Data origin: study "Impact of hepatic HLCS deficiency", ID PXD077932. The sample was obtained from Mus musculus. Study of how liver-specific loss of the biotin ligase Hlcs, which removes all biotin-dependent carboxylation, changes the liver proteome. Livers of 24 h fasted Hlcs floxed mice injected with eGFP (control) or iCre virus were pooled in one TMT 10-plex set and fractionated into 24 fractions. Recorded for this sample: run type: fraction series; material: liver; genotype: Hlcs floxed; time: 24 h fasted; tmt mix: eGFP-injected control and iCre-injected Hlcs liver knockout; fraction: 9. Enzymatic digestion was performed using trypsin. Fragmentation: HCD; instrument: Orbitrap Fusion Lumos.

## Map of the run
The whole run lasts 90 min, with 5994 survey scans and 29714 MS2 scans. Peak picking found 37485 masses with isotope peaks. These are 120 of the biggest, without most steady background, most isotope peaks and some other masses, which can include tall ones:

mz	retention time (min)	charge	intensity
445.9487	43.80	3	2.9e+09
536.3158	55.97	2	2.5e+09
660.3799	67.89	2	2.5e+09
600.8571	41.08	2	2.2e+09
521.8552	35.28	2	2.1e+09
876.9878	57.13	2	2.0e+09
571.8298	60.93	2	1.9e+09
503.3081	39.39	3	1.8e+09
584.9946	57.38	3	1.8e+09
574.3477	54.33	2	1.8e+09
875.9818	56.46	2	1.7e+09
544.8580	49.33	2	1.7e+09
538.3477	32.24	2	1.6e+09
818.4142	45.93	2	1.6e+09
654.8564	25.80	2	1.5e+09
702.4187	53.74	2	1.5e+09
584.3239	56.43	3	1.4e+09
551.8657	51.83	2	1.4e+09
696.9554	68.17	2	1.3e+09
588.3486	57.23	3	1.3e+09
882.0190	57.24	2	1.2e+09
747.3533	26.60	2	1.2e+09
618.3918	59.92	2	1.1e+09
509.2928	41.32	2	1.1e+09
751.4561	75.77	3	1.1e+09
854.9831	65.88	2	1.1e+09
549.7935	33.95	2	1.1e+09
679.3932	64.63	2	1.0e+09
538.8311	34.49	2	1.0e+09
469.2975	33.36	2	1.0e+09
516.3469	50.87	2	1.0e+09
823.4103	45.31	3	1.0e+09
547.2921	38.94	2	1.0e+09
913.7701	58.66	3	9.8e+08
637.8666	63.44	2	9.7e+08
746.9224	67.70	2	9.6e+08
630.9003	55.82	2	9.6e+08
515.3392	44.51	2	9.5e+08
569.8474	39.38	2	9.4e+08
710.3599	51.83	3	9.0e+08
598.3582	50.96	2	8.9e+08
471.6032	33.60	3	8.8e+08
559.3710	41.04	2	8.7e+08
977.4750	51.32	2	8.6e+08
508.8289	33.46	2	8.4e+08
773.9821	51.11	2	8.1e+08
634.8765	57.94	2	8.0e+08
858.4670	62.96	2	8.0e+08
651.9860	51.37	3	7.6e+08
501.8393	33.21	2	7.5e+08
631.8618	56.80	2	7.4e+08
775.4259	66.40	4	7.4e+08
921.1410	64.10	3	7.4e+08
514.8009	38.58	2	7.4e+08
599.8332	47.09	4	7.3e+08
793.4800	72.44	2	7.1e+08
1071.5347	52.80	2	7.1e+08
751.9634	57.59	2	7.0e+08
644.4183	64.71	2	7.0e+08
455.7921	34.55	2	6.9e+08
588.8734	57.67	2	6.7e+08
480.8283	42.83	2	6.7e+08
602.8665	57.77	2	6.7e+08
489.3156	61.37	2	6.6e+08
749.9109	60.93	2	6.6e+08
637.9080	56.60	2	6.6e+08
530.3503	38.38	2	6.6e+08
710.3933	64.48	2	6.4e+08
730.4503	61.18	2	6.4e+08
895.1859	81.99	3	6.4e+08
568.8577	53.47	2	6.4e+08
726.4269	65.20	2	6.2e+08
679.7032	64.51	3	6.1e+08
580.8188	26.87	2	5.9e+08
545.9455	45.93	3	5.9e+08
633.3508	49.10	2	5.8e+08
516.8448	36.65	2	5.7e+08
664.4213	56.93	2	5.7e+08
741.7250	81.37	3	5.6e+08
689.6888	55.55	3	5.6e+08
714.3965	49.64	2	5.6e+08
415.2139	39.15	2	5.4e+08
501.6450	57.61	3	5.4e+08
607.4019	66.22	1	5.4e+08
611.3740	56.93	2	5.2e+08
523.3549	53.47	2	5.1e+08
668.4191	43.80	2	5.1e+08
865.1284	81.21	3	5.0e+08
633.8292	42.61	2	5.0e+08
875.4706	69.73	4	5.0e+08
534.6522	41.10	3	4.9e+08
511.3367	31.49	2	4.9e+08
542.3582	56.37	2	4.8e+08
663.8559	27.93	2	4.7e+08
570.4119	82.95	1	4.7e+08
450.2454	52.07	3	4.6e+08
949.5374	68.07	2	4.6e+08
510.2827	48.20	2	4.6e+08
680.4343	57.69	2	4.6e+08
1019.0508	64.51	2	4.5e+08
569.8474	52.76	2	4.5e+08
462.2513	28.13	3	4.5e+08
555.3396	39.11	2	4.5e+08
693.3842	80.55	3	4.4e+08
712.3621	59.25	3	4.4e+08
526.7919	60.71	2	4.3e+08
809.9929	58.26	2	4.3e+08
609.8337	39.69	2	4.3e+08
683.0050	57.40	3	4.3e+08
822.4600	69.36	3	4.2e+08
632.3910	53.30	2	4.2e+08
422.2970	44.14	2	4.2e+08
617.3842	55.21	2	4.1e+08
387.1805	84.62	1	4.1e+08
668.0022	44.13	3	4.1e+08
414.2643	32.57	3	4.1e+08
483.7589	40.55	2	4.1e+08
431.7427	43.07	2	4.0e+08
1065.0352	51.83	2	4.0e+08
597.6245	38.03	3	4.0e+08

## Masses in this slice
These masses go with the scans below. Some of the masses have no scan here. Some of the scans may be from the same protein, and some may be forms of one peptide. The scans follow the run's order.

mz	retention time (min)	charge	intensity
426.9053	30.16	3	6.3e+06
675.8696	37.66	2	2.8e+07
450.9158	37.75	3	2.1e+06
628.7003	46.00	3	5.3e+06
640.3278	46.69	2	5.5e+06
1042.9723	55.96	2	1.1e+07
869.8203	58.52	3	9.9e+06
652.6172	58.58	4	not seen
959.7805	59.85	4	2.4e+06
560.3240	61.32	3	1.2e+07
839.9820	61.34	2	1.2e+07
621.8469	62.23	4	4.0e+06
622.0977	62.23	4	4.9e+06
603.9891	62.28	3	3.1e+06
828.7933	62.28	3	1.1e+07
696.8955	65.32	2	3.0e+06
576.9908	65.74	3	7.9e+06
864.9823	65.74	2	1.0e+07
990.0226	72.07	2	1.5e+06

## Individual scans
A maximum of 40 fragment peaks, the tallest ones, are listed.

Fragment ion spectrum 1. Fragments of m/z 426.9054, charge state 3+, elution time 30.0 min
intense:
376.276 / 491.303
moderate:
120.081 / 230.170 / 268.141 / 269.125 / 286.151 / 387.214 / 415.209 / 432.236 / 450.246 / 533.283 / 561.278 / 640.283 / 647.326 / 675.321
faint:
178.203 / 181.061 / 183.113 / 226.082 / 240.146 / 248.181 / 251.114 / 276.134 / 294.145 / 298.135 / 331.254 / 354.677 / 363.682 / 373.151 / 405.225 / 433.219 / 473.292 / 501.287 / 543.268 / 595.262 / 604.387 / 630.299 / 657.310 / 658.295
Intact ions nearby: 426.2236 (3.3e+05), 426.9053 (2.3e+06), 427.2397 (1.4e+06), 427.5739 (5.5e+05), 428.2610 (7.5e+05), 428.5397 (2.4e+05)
Assignment: ERFQNLDK(tmt)
Match confidence: near certain, 99%
Other contenders: n/a
Source protein: Actin-related protein 2/3 complex subunit 1B (Arpc1b, Q9WV32)
Marked peaks: 120.081 imm(F), 230.170 whole tag, 268.141 b(2)-H2O, 269.125 b(2)-NH3, 276.134 internal-FQ, 286.151 b(2), 376.276 y(1), 405.225 a(3), 415.209 b(3)-H2O, 432.236 internal-RFQ, 433.219 b(3), 473.292 y(2)-H2O, 491.303 y(2), 533.283 a(4), 543.268 b(4)-H2O, 561.278 b(4), 604.387 y(3), 647.326 a(5), 657.310 b(5)-H2O, 658.295 b(5)-NH3, 675.321 b(5)

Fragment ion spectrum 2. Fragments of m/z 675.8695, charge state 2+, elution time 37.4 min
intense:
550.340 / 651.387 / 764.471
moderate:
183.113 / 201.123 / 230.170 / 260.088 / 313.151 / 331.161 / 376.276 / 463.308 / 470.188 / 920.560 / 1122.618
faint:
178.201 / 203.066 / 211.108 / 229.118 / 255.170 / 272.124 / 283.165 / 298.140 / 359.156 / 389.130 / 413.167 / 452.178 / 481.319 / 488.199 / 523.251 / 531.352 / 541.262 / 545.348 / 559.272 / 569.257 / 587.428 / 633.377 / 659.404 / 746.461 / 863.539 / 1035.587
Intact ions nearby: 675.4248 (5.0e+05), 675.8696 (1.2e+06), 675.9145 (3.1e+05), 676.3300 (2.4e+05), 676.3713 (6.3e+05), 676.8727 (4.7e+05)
Assignment: EVSDGVLTSSK(tmt)
Match confidence: near certain, 99%
Other contenders: n/a
Source protein: Perilipin-2 (Plin2, P43883)
Marked peaks: 201.123 a(2), 203.066 internal-SD, 211.108 b(2)-H2O, 229.118 b(2), 230.170 whole tag, 260.088 internal-SDG, 272.124 internal-DGV, 298.140 b(3)-H2O, 359.156 internal-VSDG, 376.276 y(1), 413.167 b(4)-H2O, 463.308 y(2), 470.188 b(5)-H2O, 488.199 b(5), 550.340 y(3), 569.257 b(6)-H2O, 633.377 y(4)-H2O, 651.387 y(4), 746.461 y(5)-H2O, 764.471 y(5), 863.539 y(6), 920.560 y(7), 1035.587 y(8), 1122.618 y(9)

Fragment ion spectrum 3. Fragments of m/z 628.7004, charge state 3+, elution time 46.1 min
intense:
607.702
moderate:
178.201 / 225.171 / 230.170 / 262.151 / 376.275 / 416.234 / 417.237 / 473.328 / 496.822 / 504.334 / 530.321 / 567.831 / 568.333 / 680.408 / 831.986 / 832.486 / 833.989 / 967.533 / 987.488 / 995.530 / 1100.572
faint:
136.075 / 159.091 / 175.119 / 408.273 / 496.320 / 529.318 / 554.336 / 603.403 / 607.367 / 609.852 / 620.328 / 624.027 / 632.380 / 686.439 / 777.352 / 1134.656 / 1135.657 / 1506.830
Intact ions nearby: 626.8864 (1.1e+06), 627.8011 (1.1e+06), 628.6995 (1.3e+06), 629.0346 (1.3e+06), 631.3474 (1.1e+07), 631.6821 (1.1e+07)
Assignment: (tmt)-K(tmt)VEGFDM(ox)VQK(tmt)
Match confidence: likely, 80%
Other contenders: other, long shot, 20%
Source protein: Perilipin-2 (Plin2, P43883), if the peptide is right
Marked peaks: 230.170 whole tag, 376.275 y(1), 408.273 b(3)(2+), 504.334 y(2), 567.831 b(6)(2+), 603.403 y(3), 607.367 precursor-CH4SO(3+), 686.439 y(4)-CH4SO, 1134.656 b(6), 1135.657 b(6) M+1

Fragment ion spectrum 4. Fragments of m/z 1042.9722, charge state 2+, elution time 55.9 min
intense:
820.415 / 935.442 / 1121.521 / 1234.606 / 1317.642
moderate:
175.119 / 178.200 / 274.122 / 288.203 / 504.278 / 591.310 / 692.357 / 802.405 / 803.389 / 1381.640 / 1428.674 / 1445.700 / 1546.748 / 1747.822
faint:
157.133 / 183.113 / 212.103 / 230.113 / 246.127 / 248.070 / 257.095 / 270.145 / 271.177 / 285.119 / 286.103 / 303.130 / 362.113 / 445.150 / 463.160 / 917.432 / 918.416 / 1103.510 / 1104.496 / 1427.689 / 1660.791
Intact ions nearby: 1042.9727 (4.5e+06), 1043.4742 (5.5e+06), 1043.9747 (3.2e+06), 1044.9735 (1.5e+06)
Assignment: LC(cam)SNTQM(ox)LWDQTSSEIR
Match confidence: near certain, 99%
Other contenders: n/a
Source protein: Cis-retinol/androgen dehydrogenase type 3 (Rdh9, Q8K5C8)
Marked peaks: 175.119 y(1), 212.103 internal-TQ-H2O, 230.113 internal-TQ, 246.127 a(2), 248.070 internal-C(cam)S, 271.177 y(2)-NH3, 274.122 b(2), 285.119 internal-SNT-H2O, 288.203 y(2), 303.130 internal-SNT, 362.113 internal-C(cam)SN, 463.160 internal-C(cam)SNT, 504.278 y(4), 591.310 y(5), 692.357 y(6), 802.405 y(7)-H2O, 803.389 y(7)-NH3, 820.415 y(7), 917.432 y(8)-H2O, 918.416 y(8)-NH3, 935.442 y(8), 1103.510 y(9)-H2O, 1104.496 y(9)-NH3, 1121.521 y(9), 1234.606 y(10), 1317.642 y(11)-CH4SO, 1381.640 y(11), 1445.700 y(12)-CH4SO, 1546.748 y(13)-CH4SO, 1660.791 y(14)-CH4SO, 1747.822 y(15)-CH4SO

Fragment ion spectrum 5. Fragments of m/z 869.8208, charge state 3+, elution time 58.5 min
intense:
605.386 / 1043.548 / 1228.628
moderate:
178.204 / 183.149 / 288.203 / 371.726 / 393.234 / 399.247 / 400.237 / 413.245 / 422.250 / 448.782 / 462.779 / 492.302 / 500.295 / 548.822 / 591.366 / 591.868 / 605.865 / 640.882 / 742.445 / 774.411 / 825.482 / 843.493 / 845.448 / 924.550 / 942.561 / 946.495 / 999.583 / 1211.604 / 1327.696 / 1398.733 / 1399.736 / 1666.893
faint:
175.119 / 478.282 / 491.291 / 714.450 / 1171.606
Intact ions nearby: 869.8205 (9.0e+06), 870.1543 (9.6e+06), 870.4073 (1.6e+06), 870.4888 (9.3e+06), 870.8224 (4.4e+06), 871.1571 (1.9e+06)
Assignment: (tmt)-YVIHTVGPIAVGQPTASQAAELR
Match confidence: near certain, 99%
Other contenders: n/a
Source protein: ADP-ribose glycohydrolase MACROD1 (Macrod1, Q922B1)
Marked peaks: 175.119 y(1), 288.203 y(2), 371.726 b(4)(2+), 393.234 b(1), 413.245 b(5)-H2O(2+), 422.250 b(5)(2+), 462.779 b(6)-H2O(2+), 491.291 b(7)-H2O(2+), 492.302 b(2), 500.295 b(7)(2+), 548.822 b(8)(2+), 605.386 b(3), 640.882 b(10)(2+), 714.450 a(4), 742.445 b(4), 774.411 y(7), 825.482 b(5)-H2O, 843.493 b(5), 845.448 y(8), 924.550 b(6)-H2O, 942.561 b(6), 946.495 y(9), 999.583 b(7), 1043.548 y(10), 1171.606 y(11), 1211.604 y(12)-NH3, 1228.628 y(12), 1327.696 y(13), 1398.733 y(14), 1399.736 y(14) M+1

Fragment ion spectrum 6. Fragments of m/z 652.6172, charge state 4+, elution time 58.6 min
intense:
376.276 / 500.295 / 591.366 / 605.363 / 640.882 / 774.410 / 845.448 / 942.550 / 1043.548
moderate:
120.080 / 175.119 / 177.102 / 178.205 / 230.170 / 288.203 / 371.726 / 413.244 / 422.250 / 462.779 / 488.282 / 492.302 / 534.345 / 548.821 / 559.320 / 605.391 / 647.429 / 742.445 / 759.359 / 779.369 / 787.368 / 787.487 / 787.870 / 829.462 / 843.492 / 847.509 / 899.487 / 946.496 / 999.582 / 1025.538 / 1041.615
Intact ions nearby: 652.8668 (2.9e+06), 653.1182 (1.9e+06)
Same neutral mass as scan 5, in a different charge state and at about the same time. The peaks in common include that scan's b(8)(2+), b(10)(2+), y(1), y(2), y(7), y(8), y(9) and y(10).
Assignment: (tmt)-YVIHTVGPIAVGQPTASQAAELR
Match confidence: near certain, 99%
Other contenders: n/a
Source protein: ADP-ribose glycohydrolase MACROD1 (Macrod1, Q922B1)
Marked peaks: 175.119 y(1), 230.170 whole tag, 288.203 y(2), 371.726 b(4)(2+), 413.244 b(5)-H2O(2+), 422.250 b(5)(2+), 462.779 b(6)-H2O(2+), 488.282 y(4), 492.302 b(2), 500.295 b(7)(2+), 548.821 b(8)(2+), 559.320 y(5), 605.363 b(9)(2+), 605.391 b(3), 640.882 b(10)(2+), 742.445 b(4), 774.410 y(7), 843.492 b(5), 845.448 y(8), 946.496 y(9), 999.582 b(7), 1025.538 y(10)-H2O, 1043.548 y(10)

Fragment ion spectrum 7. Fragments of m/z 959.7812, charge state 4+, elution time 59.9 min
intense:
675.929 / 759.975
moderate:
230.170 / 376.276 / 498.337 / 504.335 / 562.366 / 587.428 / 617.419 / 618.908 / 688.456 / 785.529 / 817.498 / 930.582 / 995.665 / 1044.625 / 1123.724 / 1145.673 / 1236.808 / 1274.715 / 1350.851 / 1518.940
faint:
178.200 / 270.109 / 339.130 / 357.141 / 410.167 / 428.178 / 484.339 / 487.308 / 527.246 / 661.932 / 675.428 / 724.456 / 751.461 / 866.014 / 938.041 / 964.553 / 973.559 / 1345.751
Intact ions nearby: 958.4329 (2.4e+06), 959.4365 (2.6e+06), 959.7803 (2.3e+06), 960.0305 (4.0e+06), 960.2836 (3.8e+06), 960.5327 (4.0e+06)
Assignment: (tmt)-K(tmt)PTPIQLNPAPDGSAVNGTSSAETNLEALQK(tmt)
Match confidence: near certain, 99%
Other contenders: n/a
Source protein: Dual specificity mitogen-activated protein kinase kinase 1 (Map2k1, P31938)
Marked peaks: 230.170 whole tag, 270.109 internal-PDG, 357.141 internal-PDGS, 376.276 y(1), 428.178 internal-PDGSA, 487.308 y(2)-NH3, 498.337 b(5)(2+), 504.335 y(2), 527.246 internal-PDGSAV, 562.366 b(6)(2+), 587.428 b(1), 617.419 y(3), 618.908 b(7)(2+), 675.929 b(8)(2+), 688.456 y(4), 724.456 b(9)(2+), 751.461 b(10)-NH3(2+), 759.975 b(10)(2+), 785.529 b(3), 817.498 y(5), 866.014 b(12)(2+), 930.582 y(6), 938.041 b(14)(2+), 964.553 b(15)-H2O(2+), 973.559 b(15)(2+), 995.665 b(5), 1044.625 y(7), 1123.724 b(6), 1145.673 y(8), 1236.808 b(7), 1274.715 y(9), 1345.751 y(10), 1350.851 b(8), 1518.940 b(10)

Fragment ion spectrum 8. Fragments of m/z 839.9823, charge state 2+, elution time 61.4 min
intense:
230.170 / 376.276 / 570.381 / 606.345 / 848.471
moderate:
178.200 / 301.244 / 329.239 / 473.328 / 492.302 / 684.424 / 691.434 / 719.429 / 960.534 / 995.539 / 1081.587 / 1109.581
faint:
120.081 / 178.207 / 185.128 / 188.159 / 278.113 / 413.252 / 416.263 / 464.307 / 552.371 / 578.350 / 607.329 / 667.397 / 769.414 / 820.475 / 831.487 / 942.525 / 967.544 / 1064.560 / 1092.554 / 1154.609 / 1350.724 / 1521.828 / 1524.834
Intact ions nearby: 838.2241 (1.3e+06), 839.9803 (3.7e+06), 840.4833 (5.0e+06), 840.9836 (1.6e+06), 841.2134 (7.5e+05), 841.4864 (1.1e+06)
Assignment: (tmt)-VYNIEFNPPK(tmt)
Match confidence: near certain, 99%
Other contenders: n/a
Source protein: GTP:AMP phosphotransferase AK3, mitochondrial (Ak3, Q9WTP7)
Marked peaks: 120.081 imm(F), 230.170 whole tag, 278.113 internal-YN, 301.244 a(1), 329.239 b(1), 376.276 y(1), 464.307 a(2), 473.328 y(2), 492.302 b(2), 552.371 y(3)-H2O, 570.381 y(3), 578.350 a(3), 606.345 b(3), 667.397 y(4)-NH3, 684.424 y(4), 691.434 a(4), 719.429 b(4), 820.475 a(5), 831.487 y(5), 848.471 b(5), 942.525 y(6)-H2O, 960.534 y(6), 967.544 a(6), 995.539 b(6), 1081.587 a(7), 1092.554 b(7)-NH3, 1109.581 b(7), 1350.724 y(9)

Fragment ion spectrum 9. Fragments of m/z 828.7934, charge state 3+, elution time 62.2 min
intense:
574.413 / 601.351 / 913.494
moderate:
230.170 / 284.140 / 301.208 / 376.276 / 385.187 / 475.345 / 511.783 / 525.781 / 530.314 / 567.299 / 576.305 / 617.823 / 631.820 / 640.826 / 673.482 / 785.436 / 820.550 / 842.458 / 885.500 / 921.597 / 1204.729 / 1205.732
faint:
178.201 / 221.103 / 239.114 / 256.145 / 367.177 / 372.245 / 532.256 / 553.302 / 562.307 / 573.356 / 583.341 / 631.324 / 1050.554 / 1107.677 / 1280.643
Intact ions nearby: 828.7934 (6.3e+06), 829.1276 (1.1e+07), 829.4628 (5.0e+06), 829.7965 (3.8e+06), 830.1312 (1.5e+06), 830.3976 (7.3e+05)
Assignment: (tmt)-AAGTAPSGAHTEPWTFVVVK(tmt)
Match confidence: near certain, 99%
Other contenders: n/a
Source protein: Iodotyrosine deiodinase 1 (Iyd, Q9DCX8)
Marked peaks: 221.103 internal-HT-H2O, 230.170 whole tag, 239.114 internal-HT, 256.145 internal-PW-CO, 284.140 internal-PW, 301.208 b(1), 367.177 internal-PWT-H2O, 372.245 b(2), 376.276 y(1), 385.187 internal-PWT, 475.345 y(2), 525.781 b(10)(2+), 530.314 b(4), 532.256 internal-PWTF, 567.299 b(11)-H2O(2+), 573.356 a(5), 574.413 y(3), 576.305 b(11)(2+), 583.341 b(5)-H2O, 601.351 b(5), 631.324 internal-PWTFV, 631.820 b(12)-H2O(2+), 640.826 b(12)(2+), 673.482 y(4), 785.436 b(7), 820.550 y(5), 842.458 b(8), 885.500 a(9), 913.494 b(9), 921.597 y(6), 1050.554 b(10), 1107.677 y(7), 1204.729 y(8), 1205.732 y(8) M+1, 1280.643 b(12)

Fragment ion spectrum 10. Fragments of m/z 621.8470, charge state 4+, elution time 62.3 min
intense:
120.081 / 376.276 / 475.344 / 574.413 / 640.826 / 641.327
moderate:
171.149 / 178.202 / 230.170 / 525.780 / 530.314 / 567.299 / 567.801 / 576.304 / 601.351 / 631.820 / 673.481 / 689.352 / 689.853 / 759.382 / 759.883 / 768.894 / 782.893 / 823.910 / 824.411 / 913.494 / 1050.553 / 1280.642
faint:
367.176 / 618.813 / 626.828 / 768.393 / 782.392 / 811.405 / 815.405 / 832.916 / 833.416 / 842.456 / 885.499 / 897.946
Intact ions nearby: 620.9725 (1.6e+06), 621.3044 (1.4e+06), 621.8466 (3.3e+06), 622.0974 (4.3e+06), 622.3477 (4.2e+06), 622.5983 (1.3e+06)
The same neutral mass as scan 9, in a different charge state and at about the same time. Recurring here: that scan's b(10)(2+), b(11)(2+), b(12), b(12)(2+), y(1), y(2), y(3) and y(4).
Assignment: (tmt)-AAGTAPSGAHTEPWTFVVVK(tmt)
Match confidence: near certain, 99%
Other contenders: n/a
Source protein: Iodotyrosine deiodinase 1 (Iyd, Q9DCX8)
Marked peaks: 120.081 imm(F), 230.170 whole tag, 376.276 y(1), 475.344 y(2), 525.780 b(10)(2+), 530.314 b(4), 567.299 b(11)-H2O(2+), 567.801 b(11)-H2O(2+) M+1, 574.413 y(3), 576.304 b(11)(2+), 601.351 b(5), 631.820 b(12)-H2O(2+), 640.826 b(12)(2+), 641.327 b(12)(2+) M+1, 673.481 y(4), 689.352 b(13)(2+), 689.853 b(13)(2+) M+1, 782.392 b(14)(2+), 782.893 b(14)(2+) M+1, 823.910 b(15)-H2O(2+), 824.411 b(15)-H2O(2+) M+1, 832.916 b(15)(2+), 833.416 b(15)(2+) M+1, 842.456 b(8), 885.499 a(9), 913.494 b(9), 1050.553 b(10), 1280.642 b(12)

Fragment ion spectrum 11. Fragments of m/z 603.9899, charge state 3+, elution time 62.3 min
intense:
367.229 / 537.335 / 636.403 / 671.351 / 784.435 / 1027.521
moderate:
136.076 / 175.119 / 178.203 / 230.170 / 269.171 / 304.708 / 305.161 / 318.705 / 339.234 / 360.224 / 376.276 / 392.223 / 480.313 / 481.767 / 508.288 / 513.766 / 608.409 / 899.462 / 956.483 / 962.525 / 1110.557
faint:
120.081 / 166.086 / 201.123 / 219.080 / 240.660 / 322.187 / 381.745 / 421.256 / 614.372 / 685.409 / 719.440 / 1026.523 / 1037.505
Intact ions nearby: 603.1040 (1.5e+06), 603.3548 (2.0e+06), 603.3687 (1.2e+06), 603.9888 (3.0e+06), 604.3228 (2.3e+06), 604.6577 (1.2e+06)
Assignment: (tmt)-HLGVM(ox)AGDIYSVFR
Match confidence: near certain, 99%
Other contenders: n/a
Source protein: Perilipin-2 (Plin2, P43883)
Marked peaks: 120.081 imm(F), 136.076 imm(Y), 175.119 y(1), 219.080 internal-M(ox)A, 230.170 whole tag, 240.660 b(2)(2+), 269.171 b(3)(2+), 305.161 y(2)-NH3, 318.705 b(4)(2+), 322.187 y(2), 339.234 a(1), 367.229 b(1), 392.223 b(5)(2+), 421.256 y(3), 480.313 b(2), 508.288 y(4), 513.766 b(8)(2+), 537.335 b(3), 608.409 a(4), 636.403 b(4), 671.351 y(5), 719.440 b(5)-CH4SO, 784.435 y(6), 899.462 y(7), 956.483 y(8), 962.525 b(8)-CH4SO, 1026.523 b(8), 1027.521 y(9), 1110.557 y(10)-CH4SO

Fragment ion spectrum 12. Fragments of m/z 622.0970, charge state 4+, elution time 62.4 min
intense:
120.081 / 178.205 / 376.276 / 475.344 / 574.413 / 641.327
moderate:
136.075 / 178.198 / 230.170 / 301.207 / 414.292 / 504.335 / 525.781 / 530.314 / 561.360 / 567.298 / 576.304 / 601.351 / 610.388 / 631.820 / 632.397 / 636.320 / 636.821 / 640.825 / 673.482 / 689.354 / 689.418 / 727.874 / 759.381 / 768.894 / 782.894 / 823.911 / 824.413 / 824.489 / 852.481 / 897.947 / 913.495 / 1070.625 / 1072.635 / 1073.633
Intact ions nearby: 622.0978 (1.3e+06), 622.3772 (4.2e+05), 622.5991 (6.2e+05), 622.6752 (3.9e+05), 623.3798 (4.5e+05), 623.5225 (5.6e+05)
Assignment: (tmt)-AAGTAPSGAHTEPWTFVVVK(tmt) with an M+1 precursor
Match confidence: near certain, 99%
Other contenders: n/a
Source protein: Iodotyrosine deiodinase 1 (Iyd, Q9DCX8)
Marked peaks: 120.081 imm(F), 230.170 whole tag, 301.207 b(1), 376.276 y(1), 475.344 y(2), 525.781 b(10)(2+), 530.314 b(4), 567.298 b(11)-H2O(2+), 574.413 y(3), 576.304 b(11)(2+), 601.351 b(5), 631.820 b(12)-H2O(2+), 640.825 b(12)(2+), 641.327 b(12)(2+) M+1, 673.482 y(4), 689.354 b(13)(2+), 823.911 b(15)-H2O(2+), 824.413 b(15)-H2O(2+) M+1, 913.495 b(9)

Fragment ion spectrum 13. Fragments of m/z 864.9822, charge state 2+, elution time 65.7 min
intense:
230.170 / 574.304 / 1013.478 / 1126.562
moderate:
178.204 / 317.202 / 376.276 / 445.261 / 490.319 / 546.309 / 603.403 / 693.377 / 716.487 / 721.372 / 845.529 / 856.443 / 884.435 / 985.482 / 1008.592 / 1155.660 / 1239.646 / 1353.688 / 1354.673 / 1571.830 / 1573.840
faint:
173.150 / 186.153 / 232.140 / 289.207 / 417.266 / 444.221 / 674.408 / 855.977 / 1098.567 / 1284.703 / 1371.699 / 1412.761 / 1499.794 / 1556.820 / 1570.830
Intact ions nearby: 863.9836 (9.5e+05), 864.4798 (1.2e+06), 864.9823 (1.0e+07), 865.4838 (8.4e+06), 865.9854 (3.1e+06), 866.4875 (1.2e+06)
Assignment: (tmt)-SQEFYELLNK(tmt)
Match confidence: near certain, 99%
Other contenders: n/a
Source protein: Iodotyrosine deiodinase 1 (Iyd, Q9DCX8)
Marked peaks: 230.170 whole tag, 289.207 a(1), 317.202 b(1), 376.276 y(1), 417.266 a(2), 445.261 b(2), 490.319 y(2), 546.309 a(3), 574.304 b(3), 603.403 y(3), 693.377 a(4), 716.487 y(4), 721.372 b(4), 845.529 y(5), 855.977 precursor-H2O(2+), 856.443 a(5), 884.435 b(5), 985.482 a(6), 1008.592 y(6), 1013.478 b(6), 1098.567 a(7), 1126.562 b(7), 1155.660 y(7), 1239.646 b(8), 1284.703 y(8), 1353.688 b(9), 1412.761 y(9)

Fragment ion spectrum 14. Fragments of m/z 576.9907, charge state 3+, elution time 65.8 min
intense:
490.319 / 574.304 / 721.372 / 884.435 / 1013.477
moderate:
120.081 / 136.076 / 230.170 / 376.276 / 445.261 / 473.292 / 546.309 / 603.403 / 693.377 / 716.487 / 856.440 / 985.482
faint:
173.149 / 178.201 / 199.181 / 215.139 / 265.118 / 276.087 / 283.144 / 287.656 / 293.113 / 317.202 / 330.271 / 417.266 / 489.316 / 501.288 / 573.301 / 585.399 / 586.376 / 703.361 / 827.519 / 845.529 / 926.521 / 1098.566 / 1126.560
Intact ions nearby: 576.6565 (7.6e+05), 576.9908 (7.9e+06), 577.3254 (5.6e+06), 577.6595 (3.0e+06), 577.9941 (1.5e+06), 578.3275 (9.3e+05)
The same neutral mass as scan 13, in a different charge state and at about the same time. The peaks in common include scan 13's b(5), b(6), b(7), y(1), y(2), y(3), y(4) and y(5).
Assignment: (tmt)-SQEFYELLNK(tmt)
Match confidence: near certain, 99%
Other contenders: n/a
Source protein: Iodotyrosine deiodinase 1 (Iyd, Q9DCX8)
Marked peaks: 120.081 imm(F), 136.076 imm(Y), 230.170 whole tag, 265.118 internal-YE-CO, 293.113 internal-YE, 317.202 b(1), 376.276 y(1), 417.266 a(2), 445.261 b(2), 473.292 y(2)-NH3, 490.319 y(2), 546.309 a(3), 574.304 b(3), 586.376 y(3)-NH3, 603.403 y(3), 693.377 a(4), 703.361 b(4)-H2O, 716.487 y(4), 721.372 b(4), 827.519 y(5)-H2O, 845.529 y(5), 856.440 a(5), 884.435 b(5), 985.482 a(6), 1013.477 b(6), 1098.566 a(7), 1126.560 b(7)

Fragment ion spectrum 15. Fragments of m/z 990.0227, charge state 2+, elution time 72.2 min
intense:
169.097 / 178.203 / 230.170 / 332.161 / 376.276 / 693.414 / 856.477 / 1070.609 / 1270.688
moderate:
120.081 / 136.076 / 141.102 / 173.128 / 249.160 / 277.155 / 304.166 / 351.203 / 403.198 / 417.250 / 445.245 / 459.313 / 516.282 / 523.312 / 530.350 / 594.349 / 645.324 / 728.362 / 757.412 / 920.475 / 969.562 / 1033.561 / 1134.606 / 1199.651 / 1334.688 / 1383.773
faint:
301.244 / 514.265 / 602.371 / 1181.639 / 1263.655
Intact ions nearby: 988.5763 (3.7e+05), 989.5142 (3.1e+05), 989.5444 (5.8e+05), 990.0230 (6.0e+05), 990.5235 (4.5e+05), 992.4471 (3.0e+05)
Assignment: SIPAYLAETLYYAM(ox)K(tmt)
Match confidence: near certain, 99%
Other contenders: n/a
Source protein: Annexin A5 (Anxa5, P48036)
Marked peaks: 136.076 imm(Y), 173.128 a(2), 230.170 whole tag, 332.161 internal-PAY, 351.203 b(4)-H2O, 376.276 y(1), 445.245 internal-IPAY, 459.313 y(2)-CH4SO, 514.265 b(5)-H2O, 516.282 internal-PAYLA, 523.312 y(2), 530.350 y(3)-CH4SO, 594.349 y(3), 645.324 internal-PAYLAE, 693.414 y(4)-CH4SO, 757.412 y(4), 856.477 y(5)-CH4SO, 920.475 y(5), 969.562 y(6)-CH4SO, 1033.561 y(6), 1070.609 y(7)-CH4SO, 1134.606 y(7), 1199.651 y(8)-CH4SO, 1263.655 y(8), 1270.688 y(9)-CH4SO, 1334.688 y(9), 1383.773 y(10)-CH4SO

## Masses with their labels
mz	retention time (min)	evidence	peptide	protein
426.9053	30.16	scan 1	ERFQNLDK(tmt)	Arpc1b
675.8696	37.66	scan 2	EVSDGVLTSSK(tmt)	Plin2
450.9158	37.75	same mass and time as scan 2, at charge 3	EVSDGVLTSSK(tmt)	Plin2
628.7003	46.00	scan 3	(tmt)-K(tmt)VEGFDM(ox)VQK(tmt) (uncertain)	Plin2, if the peptide is right
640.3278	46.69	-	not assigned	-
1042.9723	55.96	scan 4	LC(cam)SNTQM(ox)LWDQTSSEIR	Rdh9
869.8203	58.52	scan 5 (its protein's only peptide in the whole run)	(tmt)-YVIHTVGPIAVGQPTASQAAELR	Macrod1 (rests on one peptide)
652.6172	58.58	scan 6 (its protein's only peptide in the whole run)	(tmt)-YVIHTVGPIAVGQPTASQAAELR	Macrod1 (rests on one peptide)
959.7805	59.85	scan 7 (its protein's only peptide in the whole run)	(tmt)-K(tmt)PTPIQLNPAPDGSAVNGTSSAETNLEALQK(tmt)	Map2k1 (rests on one peptide)
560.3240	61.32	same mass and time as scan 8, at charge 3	(tmt)-VYNIEFNPPK(tmt)	Ak3
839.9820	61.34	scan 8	(tmt)-VYNIEFNPPK(tmt)	Ak3
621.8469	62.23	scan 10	(tmt)-AAGTAPSGAHTEPWTFVVVK(tmt)	Iyd
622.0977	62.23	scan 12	(tmt)-AAGTAPSGAHTEPWTFVVVK(tmt) with an M+1 precursor	Iyd
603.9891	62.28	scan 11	(tmt)-HLGVM(ox)AGDIYSVFR	Plin2
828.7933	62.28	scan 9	(tmt)-AAGTAPSGAHTEPWTFVVVK(tmt)	Iyd
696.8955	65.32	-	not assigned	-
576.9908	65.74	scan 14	(tmt)-SQEFYELLNK(tmt)	Iyd
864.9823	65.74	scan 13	(tmt)-SQEFYELLNK(tmt)	Iyd
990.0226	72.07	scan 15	SIPAYLAETLYYAM(ox)K(tmt)	Anxa5

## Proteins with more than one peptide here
- Scans 2 and 11: 2 peptides of Perilipin-2 (Plin2, P43883). These scans cover residues 343-356 and 363-373 of its 425 residues. Scan 3 may belong here too.
- Scans 9, 10, 12, 13 and 14: 2 peptides of Iodotyrosine deiodinase 1 (Iyd, Q9DCX8). These scans cover residues 86-95 and 118-137 of its 285 residues.